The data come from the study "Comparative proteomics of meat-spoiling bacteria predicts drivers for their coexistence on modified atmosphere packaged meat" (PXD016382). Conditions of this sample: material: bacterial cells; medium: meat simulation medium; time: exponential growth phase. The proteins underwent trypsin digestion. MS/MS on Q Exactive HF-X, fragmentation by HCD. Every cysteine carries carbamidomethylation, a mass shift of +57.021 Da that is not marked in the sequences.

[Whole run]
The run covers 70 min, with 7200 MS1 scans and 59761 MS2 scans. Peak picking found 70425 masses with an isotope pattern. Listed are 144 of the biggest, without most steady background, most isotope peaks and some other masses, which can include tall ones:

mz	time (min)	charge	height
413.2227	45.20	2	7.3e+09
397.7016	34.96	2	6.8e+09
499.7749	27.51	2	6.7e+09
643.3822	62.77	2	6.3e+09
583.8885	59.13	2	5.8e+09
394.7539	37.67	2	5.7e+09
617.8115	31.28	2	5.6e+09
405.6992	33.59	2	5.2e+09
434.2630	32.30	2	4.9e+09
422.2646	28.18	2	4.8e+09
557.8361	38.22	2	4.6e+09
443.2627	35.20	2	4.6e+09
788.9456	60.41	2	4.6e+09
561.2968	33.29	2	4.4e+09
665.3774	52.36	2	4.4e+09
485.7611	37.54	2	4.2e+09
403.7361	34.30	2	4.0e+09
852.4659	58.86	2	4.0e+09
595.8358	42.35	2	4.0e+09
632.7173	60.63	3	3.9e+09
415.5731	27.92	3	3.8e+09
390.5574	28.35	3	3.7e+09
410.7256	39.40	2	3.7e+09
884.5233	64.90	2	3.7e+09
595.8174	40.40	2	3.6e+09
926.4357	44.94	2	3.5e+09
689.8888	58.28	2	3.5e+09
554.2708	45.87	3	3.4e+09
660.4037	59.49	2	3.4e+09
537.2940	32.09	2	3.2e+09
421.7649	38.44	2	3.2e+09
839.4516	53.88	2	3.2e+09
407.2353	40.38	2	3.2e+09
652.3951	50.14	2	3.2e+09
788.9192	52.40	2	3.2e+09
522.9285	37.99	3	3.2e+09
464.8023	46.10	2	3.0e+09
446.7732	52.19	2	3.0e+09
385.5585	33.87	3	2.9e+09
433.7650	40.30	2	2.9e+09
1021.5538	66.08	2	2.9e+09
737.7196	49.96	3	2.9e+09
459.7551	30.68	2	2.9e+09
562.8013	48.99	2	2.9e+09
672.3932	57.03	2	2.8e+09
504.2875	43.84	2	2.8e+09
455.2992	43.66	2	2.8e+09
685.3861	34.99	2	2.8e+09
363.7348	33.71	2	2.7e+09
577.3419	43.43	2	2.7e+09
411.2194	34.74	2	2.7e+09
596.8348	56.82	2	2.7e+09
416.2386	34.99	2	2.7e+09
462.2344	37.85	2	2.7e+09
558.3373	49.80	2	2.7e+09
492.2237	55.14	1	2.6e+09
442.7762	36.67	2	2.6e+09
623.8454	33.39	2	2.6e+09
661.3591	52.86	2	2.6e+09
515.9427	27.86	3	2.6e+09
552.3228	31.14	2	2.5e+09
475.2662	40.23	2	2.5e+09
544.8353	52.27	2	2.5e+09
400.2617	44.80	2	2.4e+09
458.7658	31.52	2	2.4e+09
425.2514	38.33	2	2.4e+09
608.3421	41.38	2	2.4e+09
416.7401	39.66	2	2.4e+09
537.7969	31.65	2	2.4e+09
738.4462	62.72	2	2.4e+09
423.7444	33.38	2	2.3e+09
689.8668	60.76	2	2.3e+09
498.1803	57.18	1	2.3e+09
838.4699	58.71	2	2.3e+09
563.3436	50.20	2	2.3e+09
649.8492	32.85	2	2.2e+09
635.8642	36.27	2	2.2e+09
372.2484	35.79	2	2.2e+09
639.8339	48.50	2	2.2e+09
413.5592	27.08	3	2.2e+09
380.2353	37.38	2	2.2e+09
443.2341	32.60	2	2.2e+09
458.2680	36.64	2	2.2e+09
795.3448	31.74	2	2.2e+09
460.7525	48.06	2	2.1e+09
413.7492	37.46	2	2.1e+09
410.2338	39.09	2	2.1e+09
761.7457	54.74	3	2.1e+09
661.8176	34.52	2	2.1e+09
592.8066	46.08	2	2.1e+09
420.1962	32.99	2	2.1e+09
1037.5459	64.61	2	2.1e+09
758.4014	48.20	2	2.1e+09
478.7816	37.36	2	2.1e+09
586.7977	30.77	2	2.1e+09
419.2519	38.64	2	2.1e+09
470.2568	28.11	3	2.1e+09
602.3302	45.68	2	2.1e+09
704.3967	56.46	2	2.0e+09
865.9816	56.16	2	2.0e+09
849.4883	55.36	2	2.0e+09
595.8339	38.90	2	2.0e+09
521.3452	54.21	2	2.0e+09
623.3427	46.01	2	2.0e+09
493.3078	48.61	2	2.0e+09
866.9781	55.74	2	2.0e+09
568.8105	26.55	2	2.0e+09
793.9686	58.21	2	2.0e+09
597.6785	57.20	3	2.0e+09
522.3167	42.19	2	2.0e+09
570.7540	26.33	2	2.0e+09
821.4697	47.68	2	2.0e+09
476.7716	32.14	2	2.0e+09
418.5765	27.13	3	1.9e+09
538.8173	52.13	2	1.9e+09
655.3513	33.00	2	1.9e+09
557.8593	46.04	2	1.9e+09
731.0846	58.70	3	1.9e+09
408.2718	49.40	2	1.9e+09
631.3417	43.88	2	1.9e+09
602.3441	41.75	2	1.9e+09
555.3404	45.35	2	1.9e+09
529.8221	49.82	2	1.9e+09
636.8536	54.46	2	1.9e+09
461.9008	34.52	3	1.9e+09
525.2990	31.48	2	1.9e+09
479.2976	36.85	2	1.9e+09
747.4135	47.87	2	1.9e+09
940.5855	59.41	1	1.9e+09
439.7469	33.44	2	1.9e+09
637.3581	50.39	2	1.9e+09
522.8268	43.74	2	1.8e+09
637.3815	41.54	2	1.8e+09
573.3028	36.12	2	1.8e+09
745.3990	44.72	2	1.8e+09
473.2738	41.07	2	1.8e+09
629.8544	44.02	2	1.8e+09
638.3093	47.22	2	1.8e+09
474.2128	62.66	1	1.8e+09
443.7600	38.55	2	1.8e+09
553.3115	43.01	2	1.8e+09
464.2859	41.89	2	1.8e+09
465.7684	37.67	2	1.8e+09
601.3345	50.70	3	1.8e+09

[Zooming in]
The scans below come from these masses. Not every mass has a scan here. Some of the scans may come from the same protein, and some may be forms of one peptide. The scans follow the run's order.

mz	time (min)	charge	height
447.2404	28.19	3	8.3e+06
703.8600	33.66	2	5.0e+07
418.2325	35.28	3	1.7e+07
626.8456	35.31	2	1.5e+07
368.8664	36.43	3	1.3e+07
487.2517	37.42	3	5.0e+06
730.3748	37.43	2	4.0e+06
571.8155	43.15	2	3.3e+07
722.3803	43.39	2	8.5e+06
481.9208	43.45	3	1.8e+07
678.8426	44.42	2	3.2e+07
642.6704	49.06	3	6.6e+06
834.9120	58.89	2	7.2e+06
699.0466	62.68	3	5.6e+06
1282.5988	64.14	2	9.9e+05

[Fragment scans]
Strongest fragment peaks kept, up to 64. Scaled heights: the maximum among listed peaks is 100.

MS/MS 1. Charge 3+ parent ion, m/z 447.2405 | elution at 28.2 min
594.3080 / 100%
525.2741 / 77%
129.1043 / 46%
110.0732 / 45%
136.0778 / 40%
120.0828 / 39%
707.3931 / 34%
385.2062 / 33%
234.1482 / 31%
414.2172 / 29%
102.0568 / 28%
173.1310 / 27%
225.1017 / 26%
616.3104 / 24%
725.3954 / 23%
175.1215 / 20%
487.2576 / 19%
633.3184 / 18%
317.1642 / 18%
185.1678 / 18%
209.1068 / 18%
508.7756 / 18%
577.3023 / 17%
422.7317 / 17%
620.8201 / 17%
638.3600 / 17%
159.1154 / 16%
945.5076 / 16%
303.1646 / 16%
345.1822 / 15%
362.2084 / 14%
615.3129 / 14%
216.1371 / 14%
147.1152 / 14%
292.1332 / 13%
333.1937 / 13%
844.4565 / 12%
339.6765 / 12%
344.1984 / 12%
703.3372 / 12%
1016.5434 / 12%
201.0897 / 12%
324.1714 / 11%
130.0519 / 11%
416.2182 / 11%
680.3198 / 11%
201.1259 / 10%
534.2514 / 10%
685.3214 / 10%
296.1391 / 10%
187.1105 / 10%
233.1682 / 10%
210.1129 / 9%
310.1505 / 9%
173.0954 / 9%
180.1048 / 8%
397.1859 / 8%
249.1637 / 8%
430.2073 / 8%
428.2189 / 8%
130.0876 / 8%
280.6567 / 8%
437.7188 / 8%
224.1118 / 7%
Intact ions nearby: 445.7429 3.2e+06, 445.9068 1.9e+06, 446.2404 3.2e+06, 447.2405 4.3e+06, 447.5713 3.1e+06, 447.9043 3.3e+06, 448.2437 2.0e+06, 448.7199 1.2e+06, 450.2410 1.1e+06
Likeliest peptide: VSHATHLFNASR, 0.99
Ions assigned: [(594.3080, "y5"), (110.0732, "Imm-H"), (120.0828, "Imm-F"), (707.3931, "y6"), (385.2062, "y10^3"), (414.2172, "y7-NH3^2"), (175.1215, "y1"), (633.3184, "b6"), (317.1642, "b6^2"), (508.7756, "y9^2"), (577.3023, "y10^2"), (422.7317, "y7^2"), (620.8201, "y11^2"), (159.1154, "a2"), (945.5076, "y8"), (615.3129, "b6-H2O"), (333.1937, "y3"), (844.4565, "y7"), (1016.5434, "y9"), (324.1714, "b3"), (296.1391, "int(SHA)"), (187.1105, "b2"), (397.1859, "int(SHAT)"), (430.2073, "y4-NH3")]
Likely co-fragmented peptide: SKAEAESLYQSK (3+, m/z 447.57): y1 147.1152, b2 216.1371, y2 234.1482, y3 362.2084, b4 416.2182, b5 487.2576, y4 525.2741, y5 638.3600, b7 703.3372, y6 725.3954

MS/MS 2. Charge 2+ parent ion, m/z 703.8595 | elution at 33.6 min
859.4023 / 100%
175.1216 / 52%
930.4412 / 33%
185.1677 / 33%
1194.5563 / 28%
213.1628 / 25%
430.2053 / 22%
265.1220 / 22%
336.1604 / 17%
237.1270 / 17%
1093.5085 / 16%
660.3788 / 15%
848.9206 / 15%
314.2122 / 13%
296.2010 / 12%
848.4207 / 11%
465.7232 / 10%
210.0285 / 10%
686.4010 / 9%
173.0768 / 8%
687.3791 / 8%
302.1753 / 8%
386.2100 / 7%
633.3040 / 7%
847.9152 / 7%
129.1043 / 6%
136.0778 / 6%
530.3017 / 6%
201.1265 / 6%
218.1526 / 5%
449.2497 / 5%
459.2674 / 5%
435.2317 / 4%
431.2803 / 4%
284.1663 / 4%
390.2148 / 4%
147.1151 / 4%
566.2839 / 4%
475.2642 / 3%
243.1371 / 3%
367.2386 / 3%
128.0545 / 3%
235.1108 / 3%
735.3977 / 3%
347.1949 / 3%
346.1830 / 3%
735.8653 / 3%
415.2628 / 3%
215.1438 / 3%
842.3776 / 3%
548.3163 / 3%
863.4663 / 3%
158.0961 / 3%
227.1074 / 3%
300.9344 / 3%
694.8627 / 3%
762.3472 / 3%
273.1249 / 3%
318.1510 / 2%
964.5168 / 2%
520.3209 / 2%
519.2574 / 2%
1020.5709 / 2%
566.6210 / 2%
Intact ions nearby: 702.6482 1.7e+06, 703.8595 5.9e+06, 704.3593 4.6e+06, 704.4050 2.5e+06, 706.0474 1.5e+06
Likeliest peptide: LVTYAPENENTR, 0.99
Ions assigned: [(859.4023, "y7"), (175.1216, "y1"), (930.4412, "y8"), (185.1677, "a2"), (1194.5563, "y10"), (213.1628, "b2"), (430.2053, "y7^2"), (265.1220, "int(TY)"), (336.1604, "int(TYA)"), (237.1270, "int(TY-CO)"), (1093.5085, "y9"), (314.2122, "b3"), (296.2010, "b3-H2O"), (465.7232, "y8^2"), (633.3040, "y5"), (136.0778, "Imm-Y"), (530.3017, "b5-H2O"), (201.1265, "int(VT)"), (459.2674, "b4-H2O"), (435.2317, "int(VTYA)"), (390.2148, "y3"), (235.1108, "int(YA)"), (842.3776, "y7-NH3"), (548.3163, "b5"), (158.0961, "y1-NH3"), (227.1074, "int(PE)"), (762.3472, "y6"), (318.1510, "int(TYA-H2O)"), (520.3209, "a5"), (519.2574, "y4")]

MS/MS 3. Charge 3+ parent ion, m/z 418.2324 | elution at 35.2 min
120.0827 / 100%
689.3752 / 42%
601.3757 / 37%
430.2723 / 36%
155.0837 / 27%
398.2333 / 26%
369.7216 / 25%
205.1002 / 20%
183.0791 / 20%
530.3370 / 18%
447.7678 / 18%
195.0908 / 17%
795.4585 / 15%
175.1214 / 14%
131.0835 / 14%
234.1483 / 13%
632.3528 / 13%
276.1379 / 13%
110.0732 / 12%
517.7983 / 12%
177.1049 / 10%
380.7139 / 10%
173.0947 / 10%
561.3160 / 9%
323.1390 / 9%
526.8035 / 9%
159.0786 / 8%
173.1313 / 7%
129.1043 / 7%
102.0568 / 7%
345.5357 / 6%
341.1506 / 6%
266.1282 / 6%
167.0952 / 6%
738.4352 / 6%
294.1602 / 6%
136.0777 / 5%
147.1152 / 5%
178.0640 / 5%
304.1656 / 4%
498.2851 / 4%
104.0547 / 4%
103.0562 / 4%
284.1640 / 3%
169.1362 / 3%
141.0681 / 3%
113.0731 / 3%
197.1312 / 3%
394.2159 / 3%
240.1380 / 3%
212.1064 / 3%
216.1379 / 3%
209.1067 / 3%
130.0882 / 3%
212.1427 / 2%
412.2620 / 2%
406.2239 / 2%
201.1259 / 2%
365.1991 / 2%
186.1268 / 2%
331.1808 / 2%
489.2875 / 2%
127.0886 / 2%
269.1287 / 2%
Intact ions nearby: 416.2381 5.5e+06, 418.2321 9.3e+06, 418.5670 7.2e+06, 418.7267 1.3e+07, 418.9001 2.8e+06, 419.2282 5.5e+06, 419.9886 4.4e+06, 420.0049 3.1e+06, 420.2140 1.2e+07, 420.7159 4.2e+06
Likeliest peptide: EAGTVGHALLER, 0.99
Ions assigned: [(601.3757, "y5"), (398.2333, "y7^2"), (369.7216, "y6^2"), (183.0791, "b2-H2O"), (530.3370, "y4"), (447.7678, "y8^2"), (795.4585, "y7"), (175.1214, "y1"), (110.0732, "Imm-H"), (517.7983, "y10-H2O^2"), (173.0947, "a2"), (526.8035, "y10^2"), (102.0568, "a1"), (341.1506, "b4-H2O"), (266.1282, "int(GHA)"), (738.4352, "y6"), (294.1602, "int(VGH)"), (304.1656, "y2"), (365.1991, "int(VGHA)"), (489.2875, "y9-H2O^2")]
Likely co-fragmented peptide: FGAMPVSK (2+, m/z 418.73): y1 147.1152, b2 205.1002, y2 234.1483, b3 276.1379, y4 430.2723, y5 561.3160, y6 632.3528, y7 689.3752

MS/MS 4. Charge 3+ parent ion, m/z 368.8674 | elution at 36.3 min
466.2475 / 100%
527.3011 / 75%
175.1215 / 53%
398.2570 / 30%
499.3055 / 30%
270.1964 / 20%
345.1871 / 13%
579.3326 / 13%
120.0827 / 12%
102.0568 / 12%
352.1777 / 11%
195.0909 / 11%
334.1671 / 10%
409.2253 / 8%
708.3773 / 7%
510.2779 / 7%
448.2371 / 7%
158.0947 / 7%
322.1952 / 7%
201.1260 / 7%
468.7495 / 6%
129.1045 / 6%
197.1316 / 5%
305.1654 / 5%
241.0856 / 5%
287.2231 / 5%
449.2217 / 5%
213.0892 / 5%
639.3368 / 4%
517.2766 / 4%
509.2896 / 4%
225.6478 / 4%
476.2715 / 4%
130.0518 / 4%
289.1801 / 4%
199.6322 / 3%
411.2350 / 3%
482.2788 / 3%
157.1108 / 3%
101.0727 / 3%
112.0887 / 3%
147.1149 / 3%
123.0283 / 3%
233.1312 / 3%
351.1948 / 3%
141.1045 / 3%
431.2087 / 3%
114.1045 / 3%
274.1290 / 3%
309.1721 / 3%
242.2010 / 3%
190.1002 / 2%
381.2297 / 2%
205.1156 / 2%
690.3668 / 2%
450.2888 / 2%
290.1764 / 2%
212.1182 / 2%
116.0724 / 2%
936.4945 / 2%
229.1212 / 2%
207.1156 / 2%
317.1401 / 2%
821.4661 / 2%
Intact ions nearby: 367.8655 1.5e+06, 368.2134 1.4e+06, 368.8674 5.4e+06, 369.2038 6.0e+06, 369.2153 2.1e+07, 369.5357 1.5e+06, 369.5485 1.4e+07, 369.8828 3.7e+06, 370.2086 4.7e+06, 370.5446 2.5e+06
Likeliest peptide: APDLEEFKR, 0.98
Ions assigned: [(175.1215, "y1"), (345.1871, "y8^3"), (579.3326, "y4"), (120.0827, "Imm-F"), (102.0568, "Imm-E"), (708.3773, "y5"), (158.0947, "y1-NH3"), (468.7495, "y7^2"), (517.2766, "y8^2"), (225.6478, "y3^2"), (411.2350, "y6^2"), (157.1108, "y1-H2O"), (112.0887, "Imm-R-NH3"), (141.1045, "a2"), (690.3668, "y5-H2O"), (450.2888, "y3"), (936.4945, "y7"), (821.4661, "y6")]

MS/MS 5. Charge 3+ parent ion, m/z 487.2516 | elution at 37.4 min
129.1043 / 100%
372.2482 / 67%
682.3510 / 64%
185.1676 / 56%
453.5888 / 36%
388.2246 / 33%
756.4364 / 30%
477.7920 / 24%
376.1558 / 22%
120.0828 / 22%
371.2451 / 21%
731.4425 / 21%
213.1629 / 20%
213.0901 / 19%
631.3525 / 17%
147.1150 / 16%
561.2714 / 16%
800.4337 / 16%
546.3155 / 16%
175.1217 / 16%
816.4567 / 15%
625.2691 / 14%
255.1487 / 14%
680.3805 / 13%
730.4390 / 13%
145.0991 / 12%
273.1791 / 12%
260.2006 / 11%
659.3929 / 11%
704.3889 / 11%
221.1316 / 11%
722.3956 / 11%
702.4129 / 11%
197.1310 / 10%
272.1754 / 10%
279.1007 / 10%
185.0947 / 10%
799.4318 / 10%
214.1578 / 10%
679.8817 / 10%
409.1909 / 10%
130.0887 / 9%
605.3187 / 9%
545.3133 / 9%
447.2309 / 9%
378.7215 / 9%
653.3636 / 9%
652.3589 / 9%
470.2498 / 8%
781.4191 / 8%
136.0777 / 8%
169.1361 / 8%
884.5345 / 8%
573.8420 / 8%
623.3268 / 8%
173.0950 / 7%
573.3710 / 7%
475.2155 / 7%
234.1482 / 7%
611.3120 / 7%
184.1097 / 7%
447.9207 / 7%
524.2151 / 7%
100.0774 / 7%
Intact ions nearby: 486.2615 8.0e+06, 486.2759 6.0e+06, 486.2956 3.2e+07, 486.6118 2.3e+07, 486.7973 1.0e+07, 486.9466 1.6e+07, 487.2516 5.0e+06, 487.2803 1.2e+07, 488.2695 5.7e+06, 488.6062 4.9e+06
Likeliest peptide: GVDHITVITDSM(ox)R, 0.99
Ions assigned: [(129.1043, "a2"), (561.2714, "y5-CH4SO"), (175.1217, "y1"), (625.2691, "y5"), (704.3889, "b7-H2O"), (722.3956, "b7"), (409.1909, "b4"), (605.3187, "b6-H2O"), (623.3268, "b6"), (524.2151, "y4")]

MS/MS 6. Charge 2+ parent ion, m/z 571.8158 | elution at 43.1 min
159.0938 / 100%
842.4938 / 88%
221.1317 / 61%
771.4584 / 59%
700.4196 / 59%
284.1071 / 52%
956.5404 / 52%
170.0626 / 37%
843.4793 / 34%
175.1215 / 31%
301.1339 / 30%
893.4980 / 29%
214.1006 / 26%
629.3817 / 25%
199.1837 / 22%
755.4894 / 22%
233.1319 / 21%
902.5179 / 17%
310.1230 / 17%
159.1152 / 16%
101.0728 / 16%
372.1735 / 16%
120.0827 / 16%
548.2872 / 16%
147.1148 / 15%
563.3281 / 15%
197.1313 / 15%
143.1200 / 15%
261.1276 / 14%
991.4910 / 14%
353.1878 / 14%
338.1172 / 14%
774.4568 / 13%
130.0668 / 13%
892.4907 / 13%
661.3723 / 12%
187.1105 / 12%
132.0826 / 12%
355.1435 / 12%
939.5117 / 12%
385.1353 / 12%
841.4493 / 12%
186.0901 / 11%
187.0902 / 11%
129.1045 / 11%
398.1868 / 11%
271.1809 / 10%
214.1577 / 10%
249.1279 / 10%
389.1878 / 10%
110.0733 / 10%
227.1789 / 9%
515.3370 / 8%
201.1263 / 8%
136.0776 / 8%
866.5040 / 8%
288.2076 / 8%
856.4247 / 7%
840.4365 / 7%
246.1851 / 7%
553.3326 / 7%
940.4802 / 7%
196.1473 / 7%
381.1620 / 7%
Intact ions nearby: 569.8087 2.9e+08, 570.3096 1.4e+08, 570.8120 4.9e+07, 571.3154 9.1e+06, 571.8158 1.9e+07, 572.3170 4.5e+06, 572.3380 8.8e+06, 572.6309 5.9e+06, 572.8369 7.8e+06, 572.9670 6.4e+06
Likeliest peptide: WNAAANNLIR, 0.99
Ions assigned: [(159.0938, "Imm-W"), (842.4938, "y8"), (771.4584, "y7"), (700.4196, "y6"), (284.1071, "b2-NH3"), (956.5404, "y9"), (175.1215, "y1"), (301.1339, "b2"), (629.3817, "y5"), (199.1837, "int(LI-CO)"), (372.1735, "b3"), (355.1435, "b3-NH3"), (939.5117, "y9-NH3"), (186.0901, "int(NA)"), (271.1809, "y2-NH3"), (227.1789, "int(LI)"), (515.3370, "y4"), (288.2076, "y2")]
Likely co-fragmented peptide: QLQLLTNSAR (2+, m/z 572.34): y5 548.2872, y6 661.3723, y7 774.4568, y8 902.5179

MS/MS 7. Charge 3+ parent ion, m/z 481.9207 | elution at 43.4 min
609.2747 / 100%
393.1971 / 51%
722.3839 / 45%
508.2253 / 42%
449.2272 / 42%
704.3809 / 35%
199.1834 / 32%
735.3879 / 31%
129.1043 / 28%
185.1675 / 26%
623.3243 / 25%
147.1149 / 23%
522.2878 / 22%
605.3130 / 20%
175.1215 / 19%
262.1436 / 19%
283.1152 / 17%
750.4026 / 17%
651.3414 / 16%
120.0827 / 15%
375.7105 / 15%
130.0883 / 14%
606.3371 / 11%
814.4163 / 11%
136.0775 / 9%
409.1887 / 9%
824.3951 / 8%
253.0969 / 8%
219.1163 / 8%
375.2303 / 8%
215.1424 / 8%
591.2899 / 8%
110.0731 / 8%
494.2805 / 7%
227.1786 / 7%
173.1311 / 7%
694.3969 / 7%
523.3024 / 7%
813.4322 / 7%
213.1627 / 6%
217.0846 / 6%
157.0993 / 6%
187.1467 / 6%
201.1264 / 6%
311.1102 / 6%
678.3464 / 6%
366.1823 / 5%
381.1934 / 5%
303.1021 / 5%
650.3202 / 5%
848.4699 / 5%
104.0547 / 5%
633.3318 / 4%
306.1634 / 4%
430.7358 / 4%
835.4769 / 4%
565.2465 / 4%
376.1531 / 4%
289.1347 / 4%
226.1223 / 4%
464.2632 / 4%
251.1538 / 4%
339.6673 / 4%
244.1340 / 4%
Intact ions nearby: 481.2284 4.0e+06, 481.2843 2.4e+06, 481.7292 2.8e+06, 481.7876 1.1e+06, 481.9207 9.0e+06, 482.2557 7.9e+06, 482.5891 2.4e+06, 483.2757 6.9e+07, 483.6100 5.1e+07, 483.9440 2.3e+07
Compared with scan 5, the neutral mass is about 15.99 Da lighter. Shared peaks include that scan's b4, b6 and y1. Shifted by that mass: scan 5's y4 to 508.2253, y5 to 609.2747.
Likeliest peptide: GVDHITVITDSMR, 0.99
Ions assigned: [(609.2747, "y5"), (393.1971, "y3"), (508.2253, "y4"), (704.3809, "b7-H2O"), (129.1043, "a2"), (185.1675, "int(VI-CO)"), (623.3243, "b6"), (605.3130, "b6-H2O"), (175.1215, "y1"), (409.1887, "b4"), (253.0969, "int(DH)"), (215.1424, "int(IT)"), (110.0731, "Imm-H"), (173.1311, "int(TV-CO)"), (213.1627, "int(VI)"), (217.0846, "int(TD)"), (157.0993, "b2"), (187.1467, "int(IT-CO)"), (201.1264, "int(TV)"), (366.1823, "int(DHI)"), (381.1934, "a4"), (104.0547, "Imm-M"), (306.1634, "y2"), (835.4769, "b8"), (289.1347, "y2-NH3"), (251.1538, "int(HI)"), (244.1340, "a3")]

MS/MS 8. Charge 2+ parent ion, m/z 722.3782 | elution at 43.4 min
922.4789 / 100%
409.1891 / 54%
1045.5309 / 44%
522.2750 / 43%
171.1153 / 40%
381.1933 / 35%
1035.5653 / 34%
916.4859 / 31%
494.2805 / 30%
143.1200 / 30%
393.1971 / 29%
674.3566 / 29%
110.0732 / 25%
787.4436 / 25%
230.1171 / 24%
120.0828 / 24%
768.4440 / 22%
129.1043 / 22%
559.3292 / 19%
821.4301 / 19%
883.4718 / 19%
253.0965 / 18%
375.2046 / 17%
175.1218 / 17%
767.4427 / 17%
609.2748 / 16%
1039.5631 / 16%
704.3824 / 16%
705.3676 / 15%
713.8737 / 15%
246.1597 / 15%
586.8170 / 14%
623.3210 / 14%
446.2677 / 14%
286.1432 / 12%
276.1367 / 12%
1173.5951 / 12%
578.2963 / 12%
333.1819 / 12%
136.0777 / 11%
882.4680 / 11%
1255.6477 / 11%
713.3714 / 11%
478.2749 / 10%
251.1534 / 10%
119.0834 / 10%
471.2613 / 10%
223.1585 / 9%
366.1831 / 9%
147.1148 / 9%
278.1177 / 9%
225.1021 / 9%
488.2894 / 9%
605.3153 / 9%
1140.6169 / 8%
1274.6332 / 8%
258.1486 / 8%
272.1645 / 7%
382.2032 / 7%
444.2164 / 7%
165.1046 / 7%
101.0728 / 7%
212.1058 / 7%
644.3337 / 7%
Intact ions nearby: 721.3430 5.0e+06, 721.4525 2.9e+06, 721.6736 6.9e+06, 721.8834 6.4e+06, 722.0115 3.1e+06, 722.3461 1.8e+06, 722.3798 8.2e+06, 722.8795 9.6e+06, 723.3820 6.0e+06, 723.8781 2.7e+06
Same neutral mass as scan 7, in a different charge state and at about the same time. Recurring here: that scan's b4, b6, y1, y3 and y5.
Likeliest peptide: GVDHITVITDSMR, 0.99
Ions assigned: [(922.4789, "y8"), (409.1891, "b4"), (522.2750, "b5"), (381.1933, "a4"), (1035.5653, "y9"), (494.2805, "a5"), (393.1971, "y3"), (110.0732, "Imm-H"), (129.1043, "a2"), (821.4301, "y7"), (175.1218, "y1"), (609.2748, "y5"), (704.3824, "b7-H2O"), (713.8737, "parent-H2O^2 M+1"), (586.8170, "y10^2"), (623.3210, "b6"), (713.3714, "parent-H2O^2"), (366.1831, "int(DHI)"), (605.3153, "b6-H2O"), (644.3337, "y11^2")]

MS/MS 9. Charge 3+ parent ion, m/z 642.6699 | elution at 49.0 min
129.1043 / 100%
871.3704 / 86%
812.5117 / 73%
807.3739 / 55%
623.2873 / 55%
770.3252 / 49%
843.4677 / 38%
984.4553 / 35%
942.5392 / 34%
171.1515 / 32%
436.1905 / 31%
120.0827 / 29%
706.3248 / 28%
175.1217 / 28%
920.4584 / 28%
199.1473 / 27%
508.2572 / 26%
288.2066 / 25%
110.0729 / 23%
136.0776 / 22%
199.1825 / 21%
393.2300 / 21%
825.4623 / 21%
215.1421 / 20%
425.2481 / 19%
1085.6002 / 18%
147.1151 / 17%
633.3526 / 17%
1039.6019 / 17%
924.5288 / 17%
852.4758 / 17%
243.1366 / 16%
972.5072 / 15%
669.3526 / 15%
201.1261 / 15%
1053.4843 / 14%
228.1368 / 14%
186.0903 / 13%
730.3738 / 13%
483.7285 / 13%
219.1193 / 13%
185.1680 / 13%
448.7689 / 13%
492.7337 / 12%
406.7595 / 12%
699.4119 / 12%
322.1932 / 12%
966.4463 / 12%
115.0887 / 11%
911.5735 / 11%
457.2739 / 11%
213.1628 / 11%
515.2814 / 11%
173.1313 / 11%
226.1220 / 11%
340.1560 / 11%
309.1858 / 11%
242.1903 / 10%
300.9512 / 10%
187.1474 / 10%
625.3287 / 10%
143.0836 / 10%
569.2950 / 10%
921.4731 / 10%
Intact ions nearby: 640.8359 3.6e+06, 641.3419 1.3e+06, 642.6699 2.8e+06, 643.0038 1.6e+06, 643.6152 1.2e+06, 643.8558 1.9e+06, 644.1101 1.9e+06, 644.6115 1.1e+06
Likeliest peptide: LKDGTLAGSVLTM(ox)DDAFR, 0.99
Ions assigned: [(871.3704, "y7"), (807.3739, "y7-CH4SO"), (623.2873, "y5"), (770.3252, "y6"), (843.4677, "b9"), (984.4553, "y8"), (942.5392, "b10"), (436.1905, "y7^2"), (120.0827, "Imm-F"), (706.3248, "y6-CH4SO"), (175.1217, "y1"), (920.4584, "y8-CH4SO"), (508.2572, "y4"), (393.2300, "y3"), (825.4623, "b9-H2O"), (924.5288, "b10-H2O"), (483.7285, "y8-H2O^2"), (492.7337, "y8^2"), (699.4119, "b7"), (322.1932, "y2"), (966.4463, "y8-H2O"), (242.1903, "b2")]

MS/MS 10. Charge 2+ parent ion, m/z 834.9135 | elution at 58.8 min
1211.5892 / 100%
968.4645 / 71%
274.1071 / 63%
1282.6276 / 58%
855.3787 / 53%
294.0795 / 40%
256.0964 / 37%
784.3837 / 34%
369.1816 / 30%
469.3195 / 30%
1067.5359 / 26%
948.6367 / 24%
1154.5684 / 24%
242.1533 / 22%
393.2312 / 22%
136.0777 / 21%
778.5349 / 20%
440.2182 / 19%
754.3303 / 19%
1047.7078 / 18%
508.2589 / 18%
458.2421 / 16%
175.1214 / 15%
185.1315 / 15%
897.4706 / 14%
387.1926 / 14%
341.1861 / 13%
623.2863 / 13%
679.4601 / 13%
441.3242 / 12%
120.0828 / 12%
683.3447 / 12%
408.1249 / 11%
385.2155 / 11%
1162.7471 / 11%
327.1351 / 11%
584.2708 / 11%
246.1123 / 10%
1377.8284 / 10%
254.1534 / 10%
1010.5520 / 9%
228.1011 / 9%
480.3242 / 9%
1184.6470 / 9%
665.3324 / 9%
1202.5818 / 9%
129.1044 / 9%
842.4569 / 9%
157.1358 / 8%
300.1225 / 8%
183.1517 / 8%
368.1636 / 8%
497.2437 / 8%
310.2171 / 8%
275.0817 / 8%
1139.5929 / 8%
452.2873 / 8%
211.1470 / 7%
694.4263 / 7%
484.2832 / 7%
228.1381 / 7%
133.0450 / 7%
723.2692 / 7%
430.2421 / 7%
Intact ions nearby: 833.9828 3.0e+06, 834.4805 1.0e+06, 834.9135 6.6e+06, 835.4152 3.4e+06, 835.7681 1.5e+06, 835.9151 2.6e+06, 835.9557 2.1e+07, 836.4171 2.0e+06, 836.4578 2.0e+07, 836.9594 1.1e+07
Against scan 9, the neutral mass is about 257.18 Da lighter. Shared peaks include that scan's y1, y3, y4 and y5.
Likeliest peptide: DGTLAGSVLTMDDAFR, 0.99
Ions assigned: [(1211.5892, "y11"), (968.4645, "y8"), (274.1071, "b3"), (1282.6276, "y12"), (855.3787, "y7"), (256.0964, "b3-H2O"), (369.1816, "b4-H2O"), (1067.5359, "y9"), (1154.5684, "y10"), (242.1533, "int(LAG)"), (393.2312, "y3"), (440.2182, "b5-H2O"), (754.3303, "y6"), (508.2589, "y4"), (175.1214, "y1"), (185.1315, "int(LA)"), (387.1926, "b4"), (623.2863, "y5"), (120.0828, "Imm-F"), (683.3447, "b8-H2O"), (584.2708, "b7-H2O"), (246.1123, "a3"), (157.1358, "int(LA-CO)"), (497.2437, "b6-H2O")]

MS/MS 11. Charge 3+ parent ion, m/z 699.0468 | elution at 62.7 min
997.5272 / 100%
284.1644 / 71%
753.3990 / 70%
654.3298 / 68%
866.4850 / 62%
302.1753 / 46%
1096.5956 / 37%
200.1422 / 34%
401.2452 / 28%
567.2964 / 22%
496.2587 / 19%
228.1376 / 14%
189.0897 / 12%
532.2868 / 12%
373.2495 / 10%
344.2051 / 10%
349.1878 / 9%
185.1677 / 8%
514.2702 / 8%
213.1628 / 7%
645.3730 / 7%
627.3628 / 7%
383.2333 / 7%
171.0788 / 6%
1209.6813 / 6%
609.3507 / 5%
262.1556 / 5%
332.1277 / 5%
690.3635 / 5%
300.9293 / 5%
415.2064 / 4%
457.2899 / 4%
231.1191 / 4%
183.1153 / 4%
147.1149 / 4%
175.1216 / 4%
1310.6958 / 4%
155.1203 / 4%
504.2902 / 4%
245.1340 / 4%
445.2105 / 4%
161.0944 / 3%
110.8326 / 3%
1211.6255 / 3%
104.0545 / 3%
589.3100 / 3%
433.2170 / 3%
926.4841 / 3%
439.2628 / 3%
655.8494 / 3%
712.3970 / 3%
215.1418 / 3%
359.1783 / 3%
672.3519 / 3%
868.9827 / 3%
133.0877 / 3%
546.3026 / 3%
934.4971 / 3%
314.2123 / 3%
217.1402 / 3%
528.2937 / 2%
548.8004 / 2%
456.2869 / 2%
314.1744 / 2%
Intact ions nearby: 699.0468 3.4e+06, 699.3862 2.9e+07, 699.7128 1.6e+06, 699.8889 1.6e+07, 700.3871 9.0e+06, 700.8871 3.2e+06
Likeliest peptide: NIMAELIVDGIHVTPDMVK, 0.99
Ions assigned: [(654.3298, "b6-H2O"), (866.4850, "b8-H2O"), (1096.5956, "y10"), (200.1422, "a2"), (228.1376, "b2"), (690.3635, "y6"), (147.1149, "y1"), (1310.6958, "y12"), (1211.6255, "y11"), (104.0545, "Imm-M"), (589.3100, "y5"), (926.4841, "y8"), (655.8494, "y12^2"), (712.3970, "y13^2"), (359.1783, "b3"), (672.3519, "b6"), (868.9827, "y16^2"), (934.4971, "y17^2"), (548.8004, "y10^2"), (314.1744, "int(AEL)")]
Likely co-fragmented peptide: STLVMLVSAFSSR (2+, m/z 699.39): y1 175.1216, b2 189.0897, y2 262.1556, b3 302.1753, y3 349.1878, b4 401.2452, y4 496.2587, b5 532.2868, y5 567.2964, b6 645.3730, y7 753.3990, y9 997.5272, y11 1209.6813

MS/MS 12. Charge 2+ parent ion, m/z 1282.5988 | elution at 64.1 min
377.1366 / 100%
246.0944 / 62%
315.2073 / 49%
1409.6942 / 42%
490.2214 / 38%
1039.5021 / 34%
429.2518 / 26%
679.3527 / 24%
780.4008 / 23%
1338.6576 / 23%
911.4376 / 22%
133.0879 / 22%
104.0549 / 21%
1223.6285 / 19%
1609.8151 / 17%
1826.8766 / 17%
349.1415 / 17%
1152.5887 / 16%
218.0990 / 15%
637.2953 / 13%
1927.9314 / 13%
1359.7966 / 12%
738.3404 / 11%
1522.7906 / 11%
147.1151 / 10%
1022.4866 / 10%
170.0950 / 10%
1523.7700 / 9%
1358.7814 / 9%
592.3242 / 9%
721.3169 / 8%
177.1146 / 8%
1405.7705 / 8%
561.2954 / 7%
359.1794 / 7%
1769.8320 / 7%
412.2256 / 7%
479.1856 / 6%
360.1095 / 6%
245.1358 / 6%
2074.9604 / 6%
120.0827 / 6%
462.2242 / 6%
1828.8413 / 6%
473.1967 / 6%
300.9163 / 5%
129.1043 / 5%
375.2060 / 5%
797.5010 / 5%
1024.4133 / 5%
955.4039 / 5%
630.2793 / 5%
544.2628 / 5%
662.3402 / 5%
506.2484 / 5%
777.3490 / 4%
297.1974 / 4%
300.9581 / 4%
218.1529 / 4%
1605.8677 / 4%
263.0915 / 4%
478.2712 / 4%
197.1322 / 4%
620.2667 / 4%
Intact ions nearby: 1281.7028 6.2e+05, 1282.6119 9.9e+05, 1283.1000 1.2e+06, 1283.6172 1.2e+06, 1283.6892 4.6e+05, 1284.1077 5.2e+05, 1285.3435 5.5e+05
Likeliest peptide: NMMLFTGCSIADAIQMTSYNPAK, 0.90
Ions assigned: [(377.1366, "b3"), (246.0944, "b2"), (315.2073, "y3"), (1409.6942, "y13"), (490.2214, "b4"), (1039.5021, "y9"), (429.2518, "y4"), (679.3527, "y6"), (780.4008, "y7"), (1338.6576, "y12"), (911.4376, "y8"), (104.0549, "Imm-M"), (1223.6285, "y11"), (1609.8151, "y15"), (1826.8766, "y17"), (349.1415, "a3"), (1152.5887, "y10"), (218.0990, "a2"), (637.2953, "b5"), (1927.9314, "y18"), (738.3404, "b6"), (1522.7906, "y14"), (147.1151, "y1"), (721.3169, "b6-NH3"), (1769.8320, "y16"), (412.2256, "y4-NH3"), (360.1095, "b3-NH3"), (245.1358, "int(ML)"), (120.0827, "Imm-F"), (462.2242, "a4"), (473.1967, "b4-NH3"), (129.1043, "y1-H2O"), (1024.4133, "b9-H2O"), (955.4039, "b8"), (777.3490, "b7-H2O"), (297.1974, "y3-H2O"), (218.1529, "y2"), (263.0915, "int(MM)"), (620.2667, "b5-NH3")]

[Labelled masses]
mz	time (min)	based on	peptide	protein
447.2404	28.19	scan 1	VSHATHLFNASR	nagA
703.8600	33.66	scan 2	LVTYAPENENTR	nagA
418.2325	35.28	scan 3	EAGTVGHALLER	nagA
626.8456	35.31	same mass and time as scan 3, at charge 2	EAGTVGHALLER	nagA
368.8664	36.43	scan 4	APDLEEFKR	nagA
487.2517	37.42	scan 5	GVDHITVITDSM(ox)R	nagA
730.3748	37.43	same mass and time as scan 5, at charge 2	GVDHITVITDSM(ox)R	nagA
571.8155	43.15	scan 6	WNAAANNLIR	nagA
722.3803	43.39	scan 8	GVDHITVITDSMR	nagA
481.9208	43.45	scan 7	GVDHITVITDSMR	nagA
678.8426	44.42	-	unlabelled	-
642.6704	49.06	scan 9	LKDGTLAGSVLTM(ox)DDAFR	nagA
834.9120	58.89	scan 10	DGTLAGSVLTMDDAFR	nagA
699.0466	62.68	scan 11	NIMAELIVDGIHVTPDMVK	nagA
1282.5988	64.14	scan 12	NMMLFTGCSIADAIQMTSYNPAK	nagA

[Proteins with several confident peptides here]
- Scans 1, 2, 3, 4, 5, 6, 7, 8, 9, 10, 11 and 12: 10 peptides of N-acetylglucosamine-6-phosphate deacetylase (nagA, A0A1D2LZL7). These scans cover residues 148-178, 208-219, 225-255, 262-274 and 299-339 of its 381 residues.